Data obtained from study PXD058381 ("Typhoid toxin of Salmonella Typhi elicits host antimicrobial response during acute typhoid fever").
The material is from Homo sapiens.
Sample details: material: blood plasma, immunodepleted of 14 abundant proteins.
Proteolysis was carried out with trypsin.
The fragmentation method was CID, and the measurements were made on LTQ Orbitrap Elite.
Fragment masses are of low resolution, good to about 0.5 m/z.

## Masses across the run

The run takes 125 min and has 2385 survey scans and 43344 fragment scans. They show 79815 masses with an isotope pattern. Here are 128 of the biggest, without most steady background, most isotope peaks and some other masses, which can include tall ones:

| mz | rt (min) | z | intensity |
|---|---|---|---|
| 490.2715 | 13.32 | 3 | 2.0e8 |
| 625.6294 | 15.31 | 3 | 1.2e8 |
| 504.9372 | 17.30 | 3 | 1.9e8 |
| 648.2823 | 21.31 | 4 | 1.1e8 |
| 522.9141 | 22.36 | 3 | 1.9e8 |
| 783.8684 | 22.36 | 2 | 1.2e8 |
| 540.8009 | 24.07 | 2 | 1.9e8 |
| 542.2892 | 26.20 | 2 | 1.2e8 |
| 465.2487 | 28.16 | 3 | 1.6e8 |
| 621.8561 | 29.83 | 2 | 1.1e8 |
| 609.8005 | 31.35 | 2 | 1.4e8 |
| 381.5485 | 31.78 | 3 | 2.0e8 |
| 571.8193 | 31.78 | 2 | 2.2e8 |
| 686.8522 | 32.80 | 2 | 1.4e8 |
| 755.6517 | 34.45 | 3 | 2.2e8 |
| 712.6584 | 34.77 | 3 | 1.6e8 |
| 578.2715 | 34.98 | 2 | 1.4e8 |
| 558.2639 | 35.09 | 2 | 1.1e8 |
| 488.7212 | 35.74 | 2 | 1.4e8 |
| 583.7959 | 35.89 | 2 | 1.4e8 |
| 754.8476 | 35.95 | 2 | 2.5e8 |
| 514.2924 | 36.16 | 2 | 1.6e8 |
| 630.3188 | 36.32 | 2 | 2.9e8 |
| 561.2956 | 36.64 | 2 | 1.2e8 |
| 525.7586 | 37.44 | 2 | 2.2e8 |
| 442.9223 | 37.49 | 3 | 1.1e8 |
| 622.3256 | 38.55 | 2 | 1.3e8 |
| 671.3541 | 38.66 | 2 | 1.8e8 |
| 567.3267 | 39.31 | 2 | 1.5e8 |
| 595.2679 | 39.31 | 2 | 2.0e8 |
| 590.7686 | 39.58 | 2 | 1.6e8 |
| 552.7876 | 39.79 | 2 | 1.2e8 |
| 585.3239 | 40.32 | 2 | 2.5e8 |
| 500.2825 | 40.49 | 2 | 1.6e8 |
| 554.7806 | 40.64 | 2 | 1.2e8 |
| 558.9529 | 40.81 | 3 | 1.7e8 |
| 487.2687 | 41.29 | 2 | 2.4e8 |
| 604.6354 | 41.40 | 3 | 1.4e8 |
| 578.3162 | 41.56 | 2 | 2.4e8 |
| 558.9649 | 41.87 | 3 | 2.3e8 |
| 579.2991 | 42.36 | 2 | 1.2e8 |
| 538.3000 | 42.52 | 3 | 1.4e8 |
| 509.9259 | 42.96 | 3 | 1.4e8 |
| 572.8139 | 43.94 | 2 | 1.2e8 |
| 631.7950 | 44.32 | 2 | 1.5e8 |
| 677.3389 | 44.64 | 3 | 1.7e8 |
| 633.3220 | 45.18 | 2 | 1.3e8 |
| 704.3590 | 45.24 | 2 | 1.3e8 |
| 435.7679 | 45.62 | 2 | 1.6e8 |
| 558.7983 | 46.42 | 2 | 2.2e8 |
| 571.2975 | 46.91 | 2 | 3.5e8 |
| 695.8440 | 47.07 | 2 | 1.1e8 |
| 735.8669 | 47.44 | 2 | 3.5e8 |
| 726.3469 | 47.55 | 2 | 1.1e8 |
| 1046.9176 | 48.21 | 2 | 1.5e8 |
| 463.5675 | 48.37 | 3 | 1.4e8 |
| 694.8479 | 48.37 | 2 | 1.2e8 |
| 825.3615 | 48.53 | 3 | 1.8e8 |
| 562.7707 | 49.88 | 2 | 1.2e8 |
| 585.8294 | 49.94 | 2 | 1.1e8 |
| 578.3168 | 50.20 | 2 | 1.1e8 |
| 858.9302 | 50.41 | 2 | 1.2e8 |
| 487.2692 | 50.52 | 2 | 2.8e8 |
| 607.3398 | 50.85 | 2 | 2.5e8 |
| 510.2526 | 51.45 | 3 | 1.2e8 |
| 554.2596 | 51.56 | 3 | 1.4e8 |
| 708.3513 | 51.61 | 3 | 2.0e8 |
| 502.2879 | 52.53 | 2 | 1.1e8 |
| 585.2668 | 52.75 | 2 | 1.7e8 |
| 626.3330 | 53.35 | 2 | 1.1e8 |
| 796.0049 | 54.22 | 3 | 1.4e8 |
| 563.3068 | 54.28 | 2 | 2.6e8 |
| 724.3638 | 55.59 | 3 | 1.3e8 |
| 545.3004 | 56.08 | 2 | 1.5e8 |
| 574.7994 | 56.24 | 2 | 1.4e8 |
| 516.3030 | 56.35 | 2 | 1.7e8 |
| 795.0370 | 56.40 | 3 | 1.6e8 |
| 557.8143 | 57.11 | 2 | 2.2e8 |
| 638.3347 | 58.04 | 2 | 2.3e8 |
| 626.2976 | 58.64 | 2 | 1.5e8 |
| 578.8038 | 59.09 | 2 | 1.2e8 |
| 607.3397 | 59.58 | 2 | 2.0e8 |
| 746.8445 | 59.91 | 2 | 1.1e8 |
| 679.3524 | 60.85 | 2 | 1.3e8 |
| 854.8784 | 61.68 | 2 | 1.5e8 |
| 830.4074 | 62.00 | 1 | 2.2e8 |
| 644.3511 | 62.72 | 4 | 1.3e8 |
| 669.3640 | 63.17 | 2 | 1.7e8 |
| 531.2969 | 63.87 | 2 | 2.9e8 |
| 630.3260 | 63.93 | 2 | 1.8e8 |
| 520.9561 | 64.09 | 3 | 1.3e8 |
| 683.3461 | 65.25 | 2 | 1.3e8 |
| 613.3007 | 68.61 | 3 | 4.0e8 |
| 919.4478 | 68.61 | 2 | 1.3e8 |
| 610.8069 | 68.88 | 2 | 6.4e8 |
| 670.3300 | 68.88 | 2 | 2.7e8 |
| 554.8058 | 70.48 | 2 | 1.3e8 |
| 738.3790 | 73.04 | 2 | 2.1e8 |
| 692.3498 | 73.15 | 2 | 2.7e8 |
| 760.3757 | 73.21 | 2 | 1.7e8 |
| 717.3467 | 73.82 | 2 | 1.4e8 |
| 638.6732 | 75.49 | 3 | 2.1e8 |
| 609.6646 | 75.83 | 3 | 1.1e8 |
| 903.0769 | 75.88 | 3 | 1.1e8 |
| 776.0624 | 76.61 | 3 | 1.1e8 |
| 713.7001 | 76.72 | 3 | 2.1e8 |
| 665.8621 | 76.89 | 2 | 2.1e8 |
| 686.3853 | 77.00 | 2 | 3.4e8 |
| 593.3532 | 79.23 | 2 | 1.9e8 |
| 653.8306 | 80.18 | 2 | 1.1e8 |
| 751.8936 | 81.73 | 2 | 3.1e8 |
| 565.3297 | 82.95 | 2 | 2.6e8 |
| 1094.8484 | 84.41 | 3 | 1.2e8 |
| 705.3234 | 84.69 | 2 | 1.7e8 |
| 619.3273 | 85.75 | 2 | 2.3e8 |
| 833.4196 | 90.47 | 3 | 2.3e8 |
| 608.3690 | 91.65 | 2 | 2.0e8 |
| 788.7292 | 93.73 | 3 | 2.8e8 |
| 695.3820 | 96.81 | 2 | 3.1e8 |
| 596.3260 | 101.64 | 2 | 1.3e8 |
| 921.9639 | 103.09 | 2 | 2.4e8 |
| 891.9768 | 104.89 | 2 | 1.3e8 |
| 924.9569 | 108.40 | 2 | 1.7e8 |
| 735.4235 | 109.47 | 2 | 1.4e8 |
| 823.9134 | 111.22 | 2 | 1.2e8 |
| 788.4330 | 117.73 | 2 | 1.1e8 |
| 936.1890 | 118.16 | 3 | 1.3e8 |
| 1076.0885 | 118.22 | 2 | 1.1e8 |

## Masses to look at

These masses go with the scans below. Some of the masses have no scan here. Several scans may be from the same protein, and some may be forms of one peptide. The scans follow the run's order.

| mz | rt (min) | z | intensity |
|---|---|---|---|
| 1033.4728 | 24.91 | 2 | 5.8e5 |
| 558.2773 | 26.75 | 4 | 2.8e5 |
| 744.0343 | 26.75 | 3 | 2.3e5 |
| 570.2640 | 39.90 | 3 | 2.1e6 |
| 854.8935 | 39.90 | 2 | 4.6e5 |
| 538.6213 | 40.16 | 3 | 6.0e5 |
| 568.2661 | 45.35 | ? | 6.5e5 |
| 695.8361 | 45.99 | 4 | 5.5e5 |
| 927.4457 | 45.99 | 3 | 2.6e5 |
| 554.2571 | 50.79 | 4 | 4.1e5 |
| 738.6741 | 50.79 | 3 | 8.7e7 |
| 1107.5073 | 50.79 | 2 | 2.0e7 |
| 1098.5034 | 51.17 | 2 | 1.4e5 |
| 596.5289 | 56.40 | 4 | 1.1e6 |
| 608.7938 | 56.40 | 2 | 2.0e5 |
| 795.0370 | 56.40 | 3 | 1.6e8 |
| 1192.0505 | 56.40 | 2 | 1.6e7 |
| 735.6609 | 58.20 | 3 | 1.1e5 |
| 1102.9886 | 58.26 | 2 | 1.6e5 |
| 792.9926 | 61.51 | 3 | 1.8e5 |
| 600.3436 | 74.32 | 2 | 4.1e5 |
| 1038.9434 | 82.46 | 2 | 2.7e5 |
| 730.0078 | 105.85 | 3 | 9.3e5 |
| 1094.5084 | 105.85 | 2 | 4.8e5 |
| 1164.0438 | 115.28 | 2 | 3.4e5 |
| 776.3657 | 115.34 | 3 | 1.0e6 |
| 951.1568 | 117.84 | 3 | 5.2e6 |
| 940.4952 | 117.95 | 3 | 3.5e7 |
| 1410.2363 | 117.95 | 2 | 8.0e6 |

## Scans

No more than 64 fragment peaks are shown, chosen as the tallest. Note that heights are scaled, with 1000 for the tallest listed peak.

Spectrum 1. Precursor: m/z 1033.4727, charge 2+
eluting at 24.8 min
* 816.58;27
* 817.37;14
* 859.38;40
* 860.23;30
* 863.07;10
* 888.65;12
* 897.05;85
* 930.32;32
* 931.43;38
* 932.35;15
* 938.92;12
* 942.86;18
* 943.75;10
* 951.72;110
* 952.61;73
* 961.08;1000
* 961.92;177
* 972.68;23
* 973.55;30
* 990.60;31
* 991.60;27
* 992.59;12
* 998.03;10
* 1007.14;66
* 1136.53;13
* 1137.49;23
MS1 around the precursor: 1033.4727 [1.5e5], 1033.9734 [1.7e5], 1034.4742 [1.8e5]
Sequence: unassigned

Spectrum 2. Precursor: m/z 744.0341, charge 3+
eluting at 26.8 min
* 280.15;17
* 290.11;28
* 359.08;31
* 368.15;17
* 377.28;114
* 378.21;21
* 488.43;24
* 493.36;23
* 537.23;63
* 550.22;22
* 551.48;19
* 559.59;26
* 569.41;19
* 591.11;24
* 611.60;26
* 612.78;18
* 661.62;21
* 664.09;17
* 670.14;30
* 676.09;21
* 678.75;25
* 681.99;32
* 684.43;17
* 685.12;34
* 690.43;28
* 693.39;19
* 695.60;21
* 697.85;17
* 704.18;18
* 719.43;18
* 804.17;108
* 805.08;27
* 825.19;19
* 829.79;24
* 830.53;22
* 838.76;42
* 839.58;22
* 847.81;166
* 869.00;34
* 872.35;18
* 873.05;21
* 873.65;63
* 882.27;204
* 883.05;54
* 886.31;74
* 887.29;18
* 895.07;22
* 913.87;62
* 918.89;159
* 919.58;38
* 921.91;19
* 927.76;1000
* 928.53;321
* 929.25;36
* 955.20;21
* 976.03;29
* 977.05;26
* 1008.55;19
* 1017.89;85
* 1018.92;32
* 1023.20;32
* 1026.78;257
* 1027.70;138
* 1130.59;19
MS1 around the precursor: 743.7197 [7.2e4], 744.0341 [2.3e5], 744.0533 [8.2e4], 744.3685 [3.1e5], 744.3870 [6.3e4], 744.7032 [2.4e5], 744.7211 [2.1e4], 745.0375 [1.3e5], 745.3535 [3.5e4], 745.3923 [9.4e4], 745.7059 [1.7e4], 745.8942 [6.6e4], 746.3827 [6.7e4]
Sequence: KGHVLFRPTVSQQQSC(cam)PTC(cam)
Reliability: 99%
Identified fragments: 927.76 b16++, 1026.78 b18++, 847.81 b15++, 918.89 b16-H2O++ or b16-NH3++, 377.28 y3, 804.17 b14++, 1017.89 b18-H2O++, 537.23 y4, 1023.20 y17++, 976.03 b17++, 676.09 b12++, 378.21 y3 isotope

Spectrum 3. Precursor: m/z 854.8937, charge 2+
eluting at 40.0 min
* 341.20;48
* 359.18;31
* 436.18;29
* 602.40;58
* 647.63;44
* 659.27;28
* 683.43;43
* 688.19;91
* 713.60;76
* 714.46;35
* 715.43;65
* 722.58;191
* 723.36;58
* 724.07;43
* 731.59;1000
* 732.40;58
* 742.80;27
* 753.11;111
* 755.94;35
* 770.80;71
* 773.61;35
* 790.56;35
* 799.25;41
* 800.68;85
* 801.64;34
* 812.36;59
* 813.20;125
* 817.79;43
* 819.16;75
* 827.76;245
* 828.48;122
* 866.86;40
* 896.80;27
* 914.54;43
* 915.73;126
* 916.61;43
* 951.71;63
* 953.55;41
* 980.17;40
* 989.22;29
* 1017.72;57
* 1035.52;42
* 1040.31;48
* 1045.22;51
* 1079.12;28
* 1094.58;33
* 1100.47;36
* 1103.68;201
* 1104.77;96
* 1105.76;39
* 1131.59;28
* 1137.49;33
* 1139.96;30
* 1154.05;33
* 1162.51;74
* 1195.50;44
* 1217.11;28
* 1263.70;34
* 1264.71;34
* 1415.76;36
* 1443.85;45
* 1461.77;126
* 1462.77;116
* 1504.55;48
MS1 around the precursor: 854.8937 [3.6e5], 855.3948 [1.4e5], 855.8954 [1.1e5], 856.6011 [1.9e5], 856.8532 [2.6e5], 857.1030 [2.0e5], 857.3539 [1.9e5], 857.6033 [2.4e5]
Sequence: SC(cam)PTC(cam)STSLLNGHFK
Reliability: 99%
Identified fragments: 731.59 y13++, 1103.68 y10, 722.58 y13-H2O++, 1461.77 y13, 915.73 y8, 828.48 y7, 1462.77 y13 isotope, 1104.77 y10 isotope, 715.43 y6, 602.40 y5, 1443.85 y13-H2O, 916.61 y8 isotope, 1415.76 b13, 1263.70 y11, 1264.71 y11 isotope

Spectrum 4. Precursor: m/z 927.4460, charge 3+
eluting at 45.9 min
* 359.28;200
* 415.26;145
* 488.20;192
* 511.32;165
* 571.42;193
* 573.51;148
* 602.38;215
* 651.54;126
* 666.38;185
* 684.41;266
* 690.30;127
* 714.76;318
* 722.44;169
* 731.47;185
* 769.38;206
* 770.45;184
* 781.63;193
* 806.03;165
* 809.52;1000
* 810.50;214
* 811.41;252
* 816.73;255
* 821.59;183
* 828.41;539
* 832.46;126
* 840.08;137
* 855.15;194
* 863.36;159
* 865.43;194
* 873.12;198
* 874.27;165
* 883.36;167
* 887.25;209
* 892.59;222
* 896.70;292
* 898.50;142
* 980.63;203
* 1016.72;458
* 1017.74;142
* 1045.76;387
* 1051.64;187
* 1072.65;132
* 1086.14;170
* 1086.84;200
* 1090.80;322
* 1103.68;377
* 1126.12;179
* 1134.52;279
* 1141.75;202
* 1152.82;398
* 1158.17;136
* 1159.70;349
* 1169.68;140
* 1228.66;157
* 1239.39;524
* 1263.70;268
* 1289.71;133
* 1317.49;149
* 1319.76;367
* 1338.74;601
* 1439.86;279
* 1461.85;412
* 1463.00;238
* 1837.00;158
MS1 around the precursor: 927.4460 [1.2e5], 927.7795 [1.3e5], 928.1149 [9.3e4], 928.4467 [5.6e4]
Compared with scan 3, the neutral mass is about 1071.54 Da heavier. The peaks in common include scan 3's y5, y7, y10, y11, y13 and y13++.
Sequence: FRPTVSQQQSC(cam)PTC(cam)STSLLNGHFK
Reliability: 99%
Identified fragments: 828.41 y7, 1239.39 y22++, 1016.72 y9, 1461.85 y13, 1103.68 y10, 1319.76 b11, 1159.70 b10, 1090.80 y19++, 1263.70 y11, 811.41 y14++, 1463.00 y13 isotope, 602.38 y5, 1141.75 b10-H2O, 855.15 y15++, 488.20 y13+++ or y4, 731.47 y13++, 883.36 b15++, 1837.00 y16, 1317.49 y23++ or b23++, 1017.74 y9 isotope, 898.50 y8-NH3, 1072.65 b9

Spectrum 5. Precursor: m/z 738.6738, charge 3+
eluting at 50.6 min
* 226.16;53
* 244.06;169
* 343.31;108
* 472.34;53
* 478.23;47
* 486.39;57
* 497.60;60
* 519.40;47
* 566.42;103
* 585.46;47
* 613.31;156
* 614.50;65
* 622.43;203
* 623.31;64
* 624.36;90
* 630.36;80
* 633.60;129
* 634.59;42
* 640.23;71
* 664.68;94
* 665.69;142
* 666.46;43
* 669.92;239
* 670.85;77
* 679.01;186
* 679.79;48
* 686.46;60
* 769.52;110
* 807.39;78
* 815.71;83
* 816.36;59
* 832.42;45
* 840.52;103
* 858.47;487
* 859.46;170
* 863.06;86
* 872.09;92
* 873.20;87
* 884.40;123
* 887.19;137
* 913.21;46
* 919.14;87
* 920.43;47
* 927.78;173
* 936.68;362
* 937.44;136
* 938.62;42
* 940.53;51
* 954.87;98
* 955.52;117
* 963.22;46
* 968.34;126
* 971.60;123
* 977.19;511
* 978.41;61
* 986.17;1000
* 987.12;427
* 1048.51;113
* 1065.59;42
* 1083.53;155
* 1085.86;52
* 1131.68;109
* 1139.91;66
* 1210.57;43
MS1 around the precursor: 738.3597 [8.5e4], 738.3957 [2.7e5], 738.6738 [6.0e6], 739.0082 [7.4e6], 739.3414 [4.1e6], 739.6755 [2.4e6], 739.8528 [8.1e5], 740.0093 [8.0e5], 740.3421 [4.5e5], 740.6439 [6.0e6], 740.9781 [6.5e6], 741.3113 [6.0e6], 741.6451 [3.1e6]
Sequence: KC(cam)SYTEDAQC(cam)IDGTIEVPK
Reliability: 99%
Identified fragments: 986.17 b17++, 977.19 b17-H2O++, 858.47 y8, 936.68 b16++, 669.92 b11-H2O++, 622.43 b10++ or b5-H2O, 679.01 b11++, 859.46 y8 isotope, 613.31 b10-H2O++, 1083.53 b9, 884.40 b7, 971.60 y9, 955.52 b8, 769.52 b6, 1131.68 y10, 343.31 y3, 566.42 y10++, 840.52 y8-H2O, 872.09 b15++, 863.06 b15-H2O++, 815.71 b14++, 630.36 y11++, 640.23 b5, 686.46 y6, 486.39 y9++, 226.16 y2-H2O, 472.34 y4, 585.46 y5, 478.23 b8++, 1065.59 b9-H2O

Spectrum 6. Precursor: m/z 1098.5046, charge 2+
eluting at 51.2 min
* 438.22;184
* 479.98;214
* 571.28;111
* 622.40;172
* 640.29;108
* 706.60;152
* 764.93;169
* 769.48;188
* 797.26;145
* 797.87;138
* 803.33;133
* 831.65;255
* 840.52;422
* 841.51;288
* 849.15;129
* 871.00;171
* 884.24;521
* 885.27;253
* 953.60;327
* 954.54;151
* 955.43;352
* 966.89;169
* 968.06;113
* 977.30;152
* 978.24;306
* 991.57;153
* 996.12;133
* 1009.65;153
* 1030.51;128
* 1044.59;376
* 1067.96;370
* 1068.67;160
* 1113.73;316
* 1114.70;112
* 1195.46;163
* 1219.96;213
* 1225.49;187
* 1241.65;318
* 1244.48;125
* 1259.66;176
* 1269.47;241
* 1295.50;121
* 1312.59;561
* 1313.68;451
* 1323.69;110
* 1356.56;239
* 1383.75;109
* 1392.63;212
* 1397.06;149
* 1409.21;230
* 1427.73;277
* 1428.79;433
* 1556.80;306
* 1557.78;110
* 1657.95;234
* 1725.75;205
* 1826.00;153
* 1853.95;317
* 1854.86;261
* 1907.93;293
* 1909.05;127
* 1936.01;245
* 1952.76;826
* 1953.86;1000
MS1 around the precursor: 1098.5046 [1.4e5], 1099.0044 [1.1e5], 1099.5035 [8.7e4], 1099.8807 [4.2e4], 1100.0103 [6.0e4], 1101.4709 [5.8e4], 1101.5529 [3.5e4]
Sequence: KC(cam)SYTEDAQC(cam)ID(-h2o)GTIEVPK
Reliability: 45%
Other contenders: KC(cam)SYTEDAQC(cam)IDGT(-h2o)IEVPK (25%); KC(cam)SYTEDAQC(cam)IDGTIE(-h2o)VPK (15%)
Localization is not certain.
Identified fragments for the first candidate: 1953.86 b17 isotope, 1952.76 b17, 1312.59 y12, 884.24 b7, 1313.68 y12 isotope, 840.52 y8, 955.43 b8, 953.60 y9, 1241.65 y11, 1853.95 b16, 1113.73 y10, 1556.80 y14, 1907.93 y17, 841.51 y8 isotope, 1427.73 y13, 1854.86 b16 isotope, 885.27 b7 isotope, 1356.56 b11, 1657.95 y15, 769.48 b6, 1225.49 b10-H2O, 622.40 b5-H2O or b10++, 954.54 y9 isotope, 1909.05 y17 isotope, 1114.70 y10 isotope, 1557.78 y14 isotope, 640.29 b5

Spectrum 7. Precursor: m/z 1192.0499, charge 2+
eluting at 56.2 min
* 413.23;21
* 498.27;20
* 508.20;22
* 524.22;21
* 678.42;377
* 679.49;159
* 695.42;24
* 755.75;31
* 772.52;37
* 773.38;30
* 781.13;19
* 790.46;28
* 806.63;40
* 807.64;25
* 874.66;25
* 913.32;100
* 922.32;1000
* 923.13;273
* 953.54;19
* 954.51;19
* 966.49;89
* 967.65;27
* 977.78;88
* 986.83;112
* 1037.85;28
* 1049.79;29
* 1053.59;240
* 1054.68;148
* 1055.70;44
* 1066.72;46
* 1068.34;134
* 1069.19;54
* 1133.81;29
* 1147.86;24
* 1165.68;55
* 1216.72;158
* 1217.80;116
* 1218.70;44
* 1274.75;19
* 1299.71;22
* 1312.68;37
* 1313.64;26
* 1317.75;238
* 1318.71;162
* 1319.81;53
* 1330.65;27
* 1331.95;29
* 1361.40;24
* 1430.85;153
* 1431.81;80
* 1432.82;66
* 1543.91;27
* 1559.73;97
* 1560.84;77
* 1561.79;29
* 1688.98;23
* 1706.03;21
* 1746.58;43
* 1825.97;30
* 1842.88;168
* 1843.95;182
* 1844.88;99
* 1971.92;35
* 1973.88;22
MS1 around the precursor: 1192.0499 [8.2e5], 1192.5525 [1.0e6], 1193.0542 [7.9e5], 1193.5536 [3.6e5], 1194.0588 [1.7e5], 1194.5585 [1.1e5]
Sequence: TFYEPGEEITYSC(cam)KPGYVSR
Reliability: 99%
Identified fragments: 922.32 y16++, 678.42 y6, 1053.59 y9, 1317.75 y11, 1842.88 y16 or b16-NH3, 1318.71 y11 isotope, 679.49 y6 isotope, 1216.72 y10, 1430.85 y12, 1054.68 y9 isotope, 1068.34 y18++, 1217.80 y10 isotope, 986.83 y17++, 1559.73 y13 or b13-H2O, 966.49 y8, 977.78 y17-H2O++, 1431.81 y12 isotope, 1066.72 b9, 806.63 y7, 1312.68 b11-H2O, 1971.92 y17, 1825.97 y16-NH3, 967.65 y8 isotope, 1330.65 b11, 1313.64 b11-H2O isotope, 807.64 y7 isotope, 695.42 b6, 1688.98 y14, 1299.71 y11-H2O, 1706.03 b14, 953.54 b8

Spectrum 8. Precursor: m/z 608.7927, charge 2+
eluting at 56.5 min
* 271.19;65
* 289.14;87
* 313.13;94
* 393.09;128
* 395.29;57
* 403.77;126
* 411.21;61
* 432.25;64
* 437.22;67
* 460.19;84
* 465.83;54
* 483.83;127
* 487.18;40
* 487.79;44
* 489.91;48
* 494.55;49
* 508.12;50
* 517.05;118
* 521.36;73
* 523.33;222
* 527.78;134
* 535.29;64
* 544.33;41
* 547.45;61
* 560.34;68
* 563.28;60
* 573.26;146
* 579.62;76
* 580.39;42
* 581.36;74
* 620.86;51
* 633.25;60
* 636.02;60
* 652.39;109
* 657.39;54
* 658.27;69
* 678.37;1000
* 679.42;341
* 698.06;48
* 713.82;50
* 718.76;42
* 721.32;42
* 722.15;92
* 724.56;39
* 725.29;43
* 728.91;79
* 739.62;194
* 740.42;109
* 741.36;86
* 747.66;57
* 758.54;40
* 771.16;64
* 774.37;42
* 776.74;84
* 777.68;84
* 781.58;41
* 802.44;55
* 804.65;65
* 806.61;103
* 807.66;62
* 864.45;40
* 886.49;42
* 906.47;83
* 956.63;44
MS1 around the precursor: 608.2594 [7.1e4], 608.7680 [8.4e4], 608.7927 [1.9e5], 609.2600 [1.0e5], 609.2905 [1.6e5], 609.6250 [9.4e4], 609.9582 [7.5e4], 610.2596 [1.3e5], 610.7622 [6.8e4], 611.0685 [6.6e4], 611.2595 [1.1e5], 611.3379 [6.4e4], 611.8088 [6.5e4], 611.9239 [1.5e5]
Compared with scan 7, the neutral mass is about 1166.51 Da lighter. The two peak together, so the shorter may have broken off the longer in the ion source. Recurring here: scan 7's y6 and y7. Shifted by that mass, divided by the ion's charge: that scan's y17++ to 403.77 (y7++ here).
Sequence: YSC(cam)KPGYVSR
Reliability: 98%
Identified fragments: 678.37 y6, 679.42 y6 isotope, 393.09 b3-H2O, 483.83 y8++, 403.77 y7++, 806.61 y7, 581.36 y5, 521.36 b4-H2O, 807.66 y7 isotope, 411.21 b3, 563.28 y5-H2O

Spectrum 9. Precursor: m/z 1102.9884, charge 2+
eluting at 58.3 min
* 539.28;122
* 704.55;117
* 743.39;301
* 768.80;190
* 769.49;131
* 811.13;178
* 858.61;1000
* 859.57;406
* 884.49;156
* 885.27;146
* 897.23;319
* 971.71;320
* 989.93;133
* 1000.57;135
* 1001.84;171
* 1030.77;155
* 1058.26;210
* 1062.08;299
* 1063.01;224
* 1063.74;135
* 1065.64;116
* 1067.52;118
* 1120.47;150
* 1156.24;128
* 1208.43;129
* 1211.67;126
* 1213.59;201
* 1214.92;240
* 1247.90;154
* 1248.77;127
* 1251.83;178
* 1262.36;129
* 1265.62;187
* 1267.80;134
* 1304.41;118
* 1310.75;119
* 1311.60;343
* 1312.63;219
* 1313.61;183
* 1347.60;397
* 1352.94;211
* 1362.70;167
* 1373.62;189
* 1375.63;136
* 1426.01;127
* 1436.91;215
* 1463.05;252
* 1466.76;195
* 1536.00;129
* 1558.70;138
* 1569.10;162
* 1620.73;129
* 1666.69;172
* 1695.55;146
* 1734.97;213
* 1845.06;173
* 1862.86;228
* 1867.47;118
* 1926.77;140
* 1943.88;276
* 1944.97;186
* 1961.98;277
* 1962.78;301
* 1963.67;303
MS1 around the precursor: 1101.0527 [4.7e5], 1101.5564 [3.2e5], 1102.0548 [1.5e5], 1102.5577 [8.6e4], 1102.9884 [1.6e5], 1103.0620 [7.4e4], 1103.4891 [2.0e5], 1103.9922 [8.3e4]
Against scan 5, this peptide measures about 9.04 Da lighter. The peaks in common include scan 5's b6, b7, y8 and y9. Moved by the same mass, divided by the ion's charge: scan 5's b14++ to 811.13.
Sequence: KC(cam)SYTEDAQC(triox)IDGTIEVPK
Reliability: 90%
Identified fragments: 858.61 y8, 859.57 y8 isotope, 1347.60 b11, 971.71 y9, 743.39 y7, 1961.98 b17, 1943.88 b17-H2O, 1862.86 b16, 1436.91 y13, 1944.97 b17-H2O isotope, 811.13 b14++, 884.49 b7, 769.49 b6, 1620.73 b14, 539.28 b4, 1065.64 b9-H2O

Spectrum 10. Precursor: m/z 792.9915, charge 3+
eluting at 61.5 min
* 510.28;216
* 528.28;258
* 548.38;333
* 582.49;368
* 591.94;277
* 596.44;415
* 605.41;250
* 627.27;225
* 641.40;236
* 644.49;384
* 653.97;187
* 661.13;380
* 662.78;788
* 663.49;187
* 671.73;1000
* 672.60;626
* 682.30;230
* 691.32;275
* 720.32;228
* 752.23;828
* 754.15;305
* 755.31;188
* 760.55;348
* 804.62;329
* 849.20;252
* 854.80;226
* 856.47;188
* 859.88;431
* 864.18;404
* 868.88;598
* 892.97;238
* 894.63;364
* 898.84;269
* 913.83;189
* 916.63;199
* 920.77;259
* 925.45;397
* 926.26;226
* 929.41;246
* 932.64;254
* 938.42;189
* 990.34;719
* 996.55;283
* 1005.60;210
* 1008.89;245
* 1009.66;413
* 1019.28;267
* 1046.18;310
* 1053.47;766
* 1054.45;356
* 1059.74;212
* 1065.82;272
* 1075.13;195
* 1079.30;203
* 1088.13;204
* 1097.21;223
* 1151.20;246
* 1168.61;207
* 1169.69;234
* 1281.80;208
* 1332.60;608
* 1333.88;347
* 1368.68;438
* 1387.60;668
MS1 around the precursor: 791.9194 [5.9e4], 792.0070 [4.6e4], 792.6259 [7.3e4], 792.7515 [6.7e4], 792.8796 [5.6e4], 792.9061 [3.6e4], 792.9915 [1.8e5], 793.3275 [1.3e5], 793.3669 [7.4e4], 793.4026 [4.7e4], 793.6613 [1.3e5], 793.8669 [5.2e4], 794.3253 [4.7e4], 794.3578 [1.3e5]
Sequence: ATFGC(cam)HDGYSLDGPEEIEC(triox)TK
Reliability: 85%
Identified fragments: 662.78 b12++, 1053.47 y9, 990.34 b18++, 868.88 b16++, 1368.68 y12, 925.45 b17++, 1054.45 y9 isotope, 804.62 b15++, 996.55 y8, 691.32 b13++, 1065.82 b19++, 528.28 y4, 605.41 b11++, 641.40 y5 or y11++, 682.30 b13-H2O++, 510.28 y4-H2O, 1281.80 y11, 1168.61 y10, 916.63 b17-H2O++, 653.97 b12-H2O++

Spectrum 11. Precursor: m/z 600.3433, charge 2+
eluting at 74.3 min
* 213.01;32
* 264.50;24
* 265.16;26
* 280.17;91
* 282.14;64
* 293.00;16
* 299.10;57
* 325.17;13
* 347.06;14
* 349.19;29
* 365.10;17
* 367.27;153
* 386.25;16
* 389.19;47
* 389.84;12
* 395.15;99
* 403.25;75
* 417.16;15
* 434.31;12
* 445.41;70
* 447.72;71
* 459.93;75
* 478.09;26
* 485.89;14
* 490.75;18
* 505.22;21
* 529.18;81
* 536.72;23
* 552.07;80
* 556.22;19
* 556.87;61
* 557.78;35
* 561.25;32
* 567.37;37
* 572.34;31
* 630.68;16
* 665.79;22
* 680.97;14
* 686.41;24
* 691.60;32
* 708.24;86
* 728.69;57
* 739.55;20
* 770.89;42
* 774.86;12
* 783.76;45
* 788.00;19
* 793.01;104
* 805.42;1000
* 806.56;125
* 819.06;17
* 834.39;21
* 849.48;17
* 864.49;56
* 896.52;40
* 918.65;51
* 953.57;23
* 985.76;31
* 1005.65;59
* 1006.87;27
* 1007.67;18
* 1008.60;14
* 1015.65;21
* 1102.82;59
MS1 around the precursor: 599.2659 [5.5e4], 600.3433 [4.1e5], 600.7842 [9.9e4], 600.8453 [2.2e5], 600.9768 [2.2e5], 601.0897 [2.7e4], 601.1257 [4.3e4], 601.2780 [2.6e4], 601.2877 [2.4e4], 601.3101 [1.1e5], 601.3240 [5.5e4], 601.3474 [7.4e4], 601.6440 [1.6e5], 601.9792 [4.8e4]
Sequence: PPSIPTFATLR
Reliability: 99%
Identified fragments: 805.42 y7, 367.27 a4, 806.56 y7 isotope, 395.15 b4, 708.24 y6, 552.07 y10++, 403.25 y7++, 282.14 b3, 1005.65 y9, 918.65 y8, 389.19 y3

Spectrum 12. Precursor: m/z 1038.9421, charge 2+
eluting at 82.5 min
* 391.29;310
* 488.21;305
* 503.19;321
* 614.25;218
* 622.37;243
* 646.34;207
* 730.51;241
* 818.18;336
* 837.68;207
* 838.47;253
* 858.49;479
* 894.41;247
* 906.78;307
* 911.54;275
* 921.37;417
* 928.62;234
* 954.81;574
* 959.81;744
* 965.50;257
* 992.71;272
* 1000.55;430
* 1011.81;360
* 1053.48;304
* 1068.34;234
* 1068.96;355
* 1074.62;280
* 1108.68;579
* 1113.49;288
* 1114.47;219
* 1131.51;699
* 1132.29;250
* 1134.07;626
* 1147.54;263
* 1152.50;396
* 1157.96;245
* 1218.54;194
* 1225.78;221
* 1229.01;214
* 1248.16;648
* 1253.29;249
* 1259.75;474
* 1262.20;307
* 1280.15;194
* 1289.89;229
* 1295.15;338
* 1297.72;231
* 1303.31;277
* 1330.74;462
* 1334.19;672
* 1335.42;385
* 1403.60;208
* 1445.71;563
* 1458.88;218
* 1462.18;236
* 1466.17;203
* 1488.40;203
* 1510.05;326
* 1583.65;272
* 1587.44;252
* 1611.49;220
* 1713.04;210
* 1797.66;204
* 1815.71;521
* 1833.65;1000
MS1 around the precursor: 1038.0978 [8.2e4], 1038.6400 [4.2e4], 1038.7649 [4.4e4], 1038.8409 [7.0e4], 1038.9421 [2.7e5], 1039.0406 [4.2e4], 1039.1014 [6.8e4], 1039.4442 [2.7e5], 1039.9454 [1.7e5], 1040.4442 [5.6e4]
Relative to scan 5, this peptide measures about 137.13 Da lighter. Recurring here: that scan's y8 and y10. Shifted by that mass: scan 5's b5 to 503.19 (b4 here), b8 to 818.18 (b7 here).
Sequence: C(triox)SYTEDAQC(cam)IDGTIEVPK
Reliability: 85%
Identified fragments: 1833.65 b16, 1131.51 y10, 1445.71 y13, 1815.71 b16-H2O, 858.49 y8, 1259.75 y11, 1330.74 y12, 818.18 b7, 503.19 b4, 1113.49 y10-H2O, 838.47 y15++, 1114.47 y10-H2O isotope, 614.25 b5-H2O

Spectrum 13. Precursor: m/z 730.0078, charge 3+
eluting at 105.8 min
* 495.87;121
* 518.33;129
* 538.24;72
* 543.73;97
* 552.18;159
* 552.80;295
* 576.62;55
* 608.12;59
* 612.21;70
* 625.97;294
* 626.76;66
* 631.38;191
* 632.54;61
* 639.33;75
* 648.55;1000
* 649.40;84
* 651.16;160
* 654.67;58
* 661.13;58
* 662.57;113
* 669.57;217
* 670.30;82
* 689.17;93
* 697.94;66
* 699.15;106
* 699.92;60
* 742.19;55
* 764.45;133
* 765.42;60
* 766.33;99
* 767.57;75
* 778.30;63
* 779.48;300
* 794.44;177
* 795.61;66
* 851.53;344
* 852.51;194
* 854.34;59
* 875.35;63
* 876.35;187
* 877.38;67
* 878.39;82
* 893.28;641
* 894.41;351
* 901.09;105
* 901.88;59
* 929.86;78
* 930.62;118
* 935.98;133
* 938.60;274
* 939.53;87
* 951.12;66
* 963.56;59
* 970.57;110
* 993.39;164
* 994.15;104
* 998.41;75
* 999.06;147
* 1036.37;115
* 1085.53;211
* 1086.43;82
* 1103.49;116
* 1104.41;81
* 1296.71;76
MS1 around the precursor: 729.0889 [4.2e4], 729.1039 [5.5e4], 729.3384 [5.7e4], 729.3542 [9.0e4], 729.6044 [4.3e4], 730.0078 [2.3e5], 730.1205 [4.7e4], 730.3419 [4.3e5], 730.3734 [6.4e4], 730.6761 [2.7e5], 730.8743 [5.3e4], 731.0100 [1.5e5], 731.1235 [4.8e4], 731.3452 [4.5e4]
Sequence: C(cam)C(cam)ESNLEPLFSGYIETLR
Reliability: 99%
Identified fragments: 648.55 y11++, 893.28 b7, 894.41 b7 isotope, 851.53 y7, 779.48 b13++, 625.97 b10++, 938.60 y8, 669.57 b11++, 1085.53 y9, 852.51 y7 isotope, 631.38 y5, 876.35 b7-NH3, 794.44 y6, 651.16 b5, 552.18 b9++, 518.33 y4, 495.87 b8++, 1103.49 b9, 939.53 y8 isotope, 1086.43 y9 isotope, 1104.41 b9 isotope, 639.33 y11-H2O++, 998.41 b17-H2O++, 877.38 b7-NH3 isotope, 951.12 b16++, 697.94 b12++, 795.61 y6 isotope, 875.35 b7-H2O, 632.54 y5 isotope

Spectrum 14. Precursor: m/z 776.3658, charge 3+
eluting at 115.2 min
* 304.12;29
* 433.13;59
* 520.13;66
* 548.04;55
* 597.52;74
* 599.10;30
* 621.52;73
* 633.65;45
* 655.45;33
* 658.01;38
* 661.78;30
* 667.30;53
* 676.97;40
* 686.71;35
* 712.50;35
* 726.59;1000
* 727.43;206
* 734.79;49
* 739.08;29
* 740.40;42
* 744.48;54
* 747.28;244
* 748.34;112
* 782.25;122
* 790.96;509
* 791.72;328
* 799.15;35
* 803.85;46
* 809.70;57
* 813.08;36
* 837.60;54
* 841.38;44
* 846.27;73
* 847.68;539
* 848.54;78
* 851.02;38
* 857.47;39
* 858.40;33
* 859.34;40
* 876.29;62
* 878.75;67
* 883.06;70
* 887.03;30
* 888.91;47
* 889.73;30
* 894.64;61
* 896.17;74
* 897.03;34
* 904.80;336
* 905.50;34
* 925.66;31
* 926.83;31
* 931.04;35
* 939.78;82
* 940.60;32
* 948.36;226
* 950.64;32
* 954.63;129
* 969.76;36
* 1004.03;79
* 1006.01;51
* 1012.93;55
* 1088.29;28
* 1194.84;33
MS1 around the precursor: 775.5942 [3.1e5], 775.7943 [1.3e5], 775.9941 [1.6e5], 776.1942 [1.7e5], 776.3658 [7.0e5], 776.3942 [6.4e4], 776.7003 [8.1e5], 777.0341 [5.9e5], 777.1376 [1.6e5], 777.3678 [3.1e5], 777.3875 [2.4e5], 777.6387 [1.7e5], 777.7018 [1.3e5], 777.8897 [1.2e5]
Sequence: C(pyrocam)C(cam)ESNLEPLFSGYIETLRR
Reliability: 90%
Identified fragments: 726.59 y12++, 847.68 y14++, 790.96 y13++, 904.80 y15++, 747.28 b6, 948.36 y16++, 782.25 y13-H2O++ or y13-NH3++, 748.34 b6 isotope, 621.52 y10++, 520.13 b4, 876.29 b7, 433.13 b3, 548.04 y9++, 950.64 y7, 304.12 b2

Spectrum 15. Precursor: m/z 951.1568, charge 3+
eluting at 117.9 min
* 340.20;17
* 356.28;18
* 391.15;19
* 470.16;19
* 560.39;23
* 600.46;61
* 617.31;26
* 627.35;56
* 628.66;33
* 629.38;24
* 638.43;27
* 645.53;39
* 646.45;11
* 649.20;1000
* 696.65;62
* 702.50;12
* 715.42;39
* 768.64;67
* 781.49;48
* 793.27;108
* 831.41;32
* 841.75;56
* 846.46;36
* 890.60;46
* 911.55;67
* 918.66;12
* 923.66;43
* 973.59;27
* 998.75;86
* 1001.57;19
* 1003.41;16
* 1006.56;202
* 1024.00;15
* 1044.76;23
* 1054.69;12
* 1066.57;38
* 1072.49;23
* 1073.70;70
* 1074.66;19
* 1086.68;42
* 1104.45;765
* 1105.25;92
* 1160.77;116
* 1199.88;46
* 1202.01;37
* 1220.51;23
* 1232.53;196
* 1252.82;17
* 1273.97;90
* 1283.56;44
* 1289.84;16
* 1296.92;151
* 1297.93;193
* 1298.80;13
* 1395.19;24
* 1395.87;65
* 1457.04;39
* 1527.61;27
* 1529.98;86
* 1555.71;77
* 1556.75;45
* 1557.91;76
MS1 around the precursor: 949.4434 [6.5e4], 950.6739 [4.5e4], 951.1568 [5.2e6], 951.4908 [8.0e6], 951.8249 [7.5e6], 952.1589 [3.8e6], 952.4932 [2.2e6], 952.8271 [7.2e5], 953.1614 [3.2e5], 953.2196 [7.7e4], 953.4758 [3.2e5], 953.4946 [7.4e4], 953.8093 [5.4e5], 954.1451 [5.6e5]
Sequence: W(diox)SPELPVC(cam)APIIC(cam)PPPSIPTFATLR
Reliability: 35%
Identified fragments: 649.20 y12++, 1104.45 y20++, 1232.53 b22++, 1296.92 y12, 1160.77 y21++, 1273.97 y23++ or b23-H2O++, 1395.87 b12, 600.46 y11++, 627.35 b5-H2O, 890.60 y16++, 1199.88 y11, 1457.04 y13, 645.53 b5, 973.59 a8, 1001.57 b8, 918.66 y8, 646.45 b5 isotope

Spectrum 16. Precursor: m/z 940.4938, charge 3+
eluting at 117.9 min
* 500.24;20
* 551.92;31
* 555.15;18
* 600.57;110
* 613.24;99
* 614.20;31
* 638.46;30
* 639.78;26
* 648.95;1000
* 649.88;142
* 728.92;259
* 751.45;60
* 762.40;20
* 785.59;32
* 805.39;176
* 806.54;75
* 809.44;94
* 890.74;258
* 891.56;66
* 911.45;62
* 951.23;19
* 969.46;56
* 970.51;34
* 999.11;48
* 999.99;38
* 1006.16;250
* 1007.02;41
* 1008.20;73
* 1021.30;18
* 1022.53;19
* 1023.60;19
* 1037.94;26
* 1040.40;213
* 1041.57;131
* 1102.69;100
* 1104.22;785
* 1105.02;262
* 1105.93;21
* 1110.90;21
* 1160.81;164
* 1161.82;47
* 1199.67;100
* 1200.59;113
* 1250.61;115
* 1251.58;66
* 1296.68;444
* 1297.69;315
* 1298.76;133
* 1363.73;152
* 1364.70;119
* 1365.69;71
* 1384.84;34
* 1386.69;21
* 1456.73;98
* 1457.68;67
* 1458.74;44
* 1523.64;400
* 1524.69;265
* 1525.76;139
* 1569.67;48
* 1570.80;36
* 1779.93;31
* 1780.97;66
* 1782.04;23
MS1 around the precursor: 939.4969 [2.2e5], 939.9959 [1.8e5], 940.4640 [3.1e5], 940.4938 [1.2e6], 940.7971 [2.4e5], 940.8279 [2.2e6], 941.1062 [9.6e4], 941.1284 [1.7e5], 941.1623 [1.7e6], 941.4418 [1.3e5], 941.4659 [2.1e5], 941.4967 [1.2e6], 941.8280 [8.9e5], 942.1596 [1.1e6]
Sequence: WSPELPVC(cam)APIIC(cam)PPPSIPTFATLR
Reliability: 90%
Identified fragments: 648.95 y12++, 1104.22 y20++, 1296.68 y12, 1523.64 b13, 1297.69 y12 isotope, 1524.69 b13 isotope, 728.92 y13++, 890.74 y16++, 1006.16 y18++, 1040.40 b9, 805.39 y7, 1160.81 y21++, 1363.73 b12, 1041.57 b9 isotope, 1364.70 b12 isotope, 1250.61 b11, 600.57 y11++, 1102.69 y10, 1199.67 y11, 613.24 b5, 1456.73 y13, 809.44 b7, 806.54 y7 isotope, 1008.20 b18++, 1457.68 y13 isotope, 1251.58 b11 isotope, 969.46 b8, 999.11 b18-H2O++, 1569.67 y14, 1570.80 y14 isotope, 970.51 b8 isotope, 785.59 y14++, 1779.93 y16, 614.20 b5 isotope, 551.92 y10++, 639.78 y12-H2O++, 500.24 b4

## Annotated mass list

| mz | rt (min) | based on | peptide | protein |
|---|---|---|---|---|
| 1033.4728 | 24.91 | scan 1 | not assigned | - |
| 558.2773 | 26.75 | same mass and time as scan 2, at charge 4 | KGHVLFRPTVSQQQSC(cam)PTC(cam) | ITIH1 |
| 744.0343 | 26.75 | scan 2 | KGHVLFRPTVSQQQSC(cam)PTC(cam) | ITIH1 |
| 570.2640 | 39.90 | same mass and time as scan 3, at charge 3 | SC(cam)PTC(cam)STSLLNGHFK | ITIH1 |
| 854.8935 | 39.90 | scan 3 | SC(cam)PTC(cam)STSLLNGHFK | ITIH1 |
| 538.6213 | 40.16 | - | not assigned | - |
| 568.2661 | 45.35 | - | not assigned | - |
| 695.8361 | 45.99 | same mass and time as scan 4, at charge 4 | FRPTVSQQQSC(cam)PTC(cam)STSLLNGHFK | ITIH1 |
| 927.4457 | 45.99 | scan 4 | FRPTVSQQQSC(cam)PTC(cam)STSLLNGHFK | ITIH1 |
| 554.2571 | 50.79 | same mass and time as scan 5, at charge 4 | KC(cam)SYTEDAQC(cam)IDGTIEVPK | APOH |
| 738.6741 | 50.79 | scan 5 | KC(cam)SYTEDAQC(cam)IDGTIEVPK | APOH |
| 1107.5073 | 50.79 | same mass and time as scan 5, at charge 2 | KC(cam)SYTEDAQC(cam)IDGTIEVPK | APOH |
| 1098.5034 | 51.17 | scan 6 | KC(cam)SYTEDAQC(cam)ID(-h2o)GTIEVPK (site uncertain) | APOH |
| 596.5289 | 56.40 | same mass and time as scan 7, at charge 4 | TFYEPGEEITYSC(cam)KPGYVSR | APOH |
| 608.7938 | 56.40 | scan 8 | YSC(cam)KPGYVSR | APOH |
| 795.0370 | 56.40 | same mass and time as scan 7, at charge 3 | TFYEPGEEITYSC(cam)KPGYVSR | APOH |
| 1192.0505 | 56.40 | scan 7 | TFYEPGEEITYSC(cam)KPGYVSR | APOH |
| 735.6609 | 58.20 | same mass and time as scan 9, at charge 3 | KC(cam)SYTEDAQC(triox)IDGTIEVPK | APOH |
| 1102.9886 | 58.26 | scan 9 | KC(cam)SYTEDAQC(triox)IDGTIEVPK | APOH |
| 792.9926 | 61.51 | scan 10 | ATFGC(cam)HDGYSLDGPEEIEC(triox)TK | APOH |
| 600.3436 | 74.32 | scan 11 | PPSIPTFATLR | APOH |
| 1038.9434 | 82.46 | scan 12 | C(triox)SYTEDAQC(cam)IDGTIEVPK | APOH |
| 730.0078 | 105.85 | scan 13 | C(cam)C(cam)ESNLEPLFSGYIETLR | KRT85 (or a close relative), a contaminant |
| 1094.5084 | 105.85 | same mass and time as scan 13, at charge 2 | C(cam)C(cam)ESNLEPLFSGYIETLR | KRT85 (or a close relative), a contaminant |
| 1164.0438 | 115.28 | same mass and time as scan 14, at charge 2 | C(pyrocam)C(cam)ESNLEPLFSGYIETLRR | KRT85 (or a close relative), a contaminant |
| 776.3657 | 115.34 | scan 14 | C(pyrocam)C(cam)ESNLEPLFSGYIETLRR | KRT85 (or a close relative), a contaminant |
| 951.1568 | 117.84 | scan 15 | W(diox)SPELPVC(cam)APIIC(cam)PPPSIPTFATLR (only a guess) | APOH, if the peptide is right |
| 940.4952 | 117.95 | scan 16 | WSPELPVC(cam)APIIC(cam)PPPSIPTFATLR | APOH |
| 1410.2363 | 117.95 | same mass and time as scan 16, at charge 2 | WSPELPVC(cam)APIIC(cam)PPPSIPTFATLR | APOH |

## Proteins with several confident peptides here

- Scans 2, 3 and 4: 3 peptides of Inter-alpha-trypsin inhibitor heavy chain H1 (ITIH1, P19827). These scans cover residues 229-257 of its 911 residues.
- Scans 5, 6, 7, 8, 9, 10, 11, 12 and 16: 7 peptides of Beta-2-glycoprotein 1 (APOH, P02749). These scans cover residues 39-58, 130-154, 230-250 and 306-324 of its 345 residues. Scan 15 may belong here too.
- Scans 13 and 14: 2 peptides of Keratin, type II cuticular Hb5 (KRT85, P78386), a common contaminant. These scans cover residues 163-181 of its 507 residues.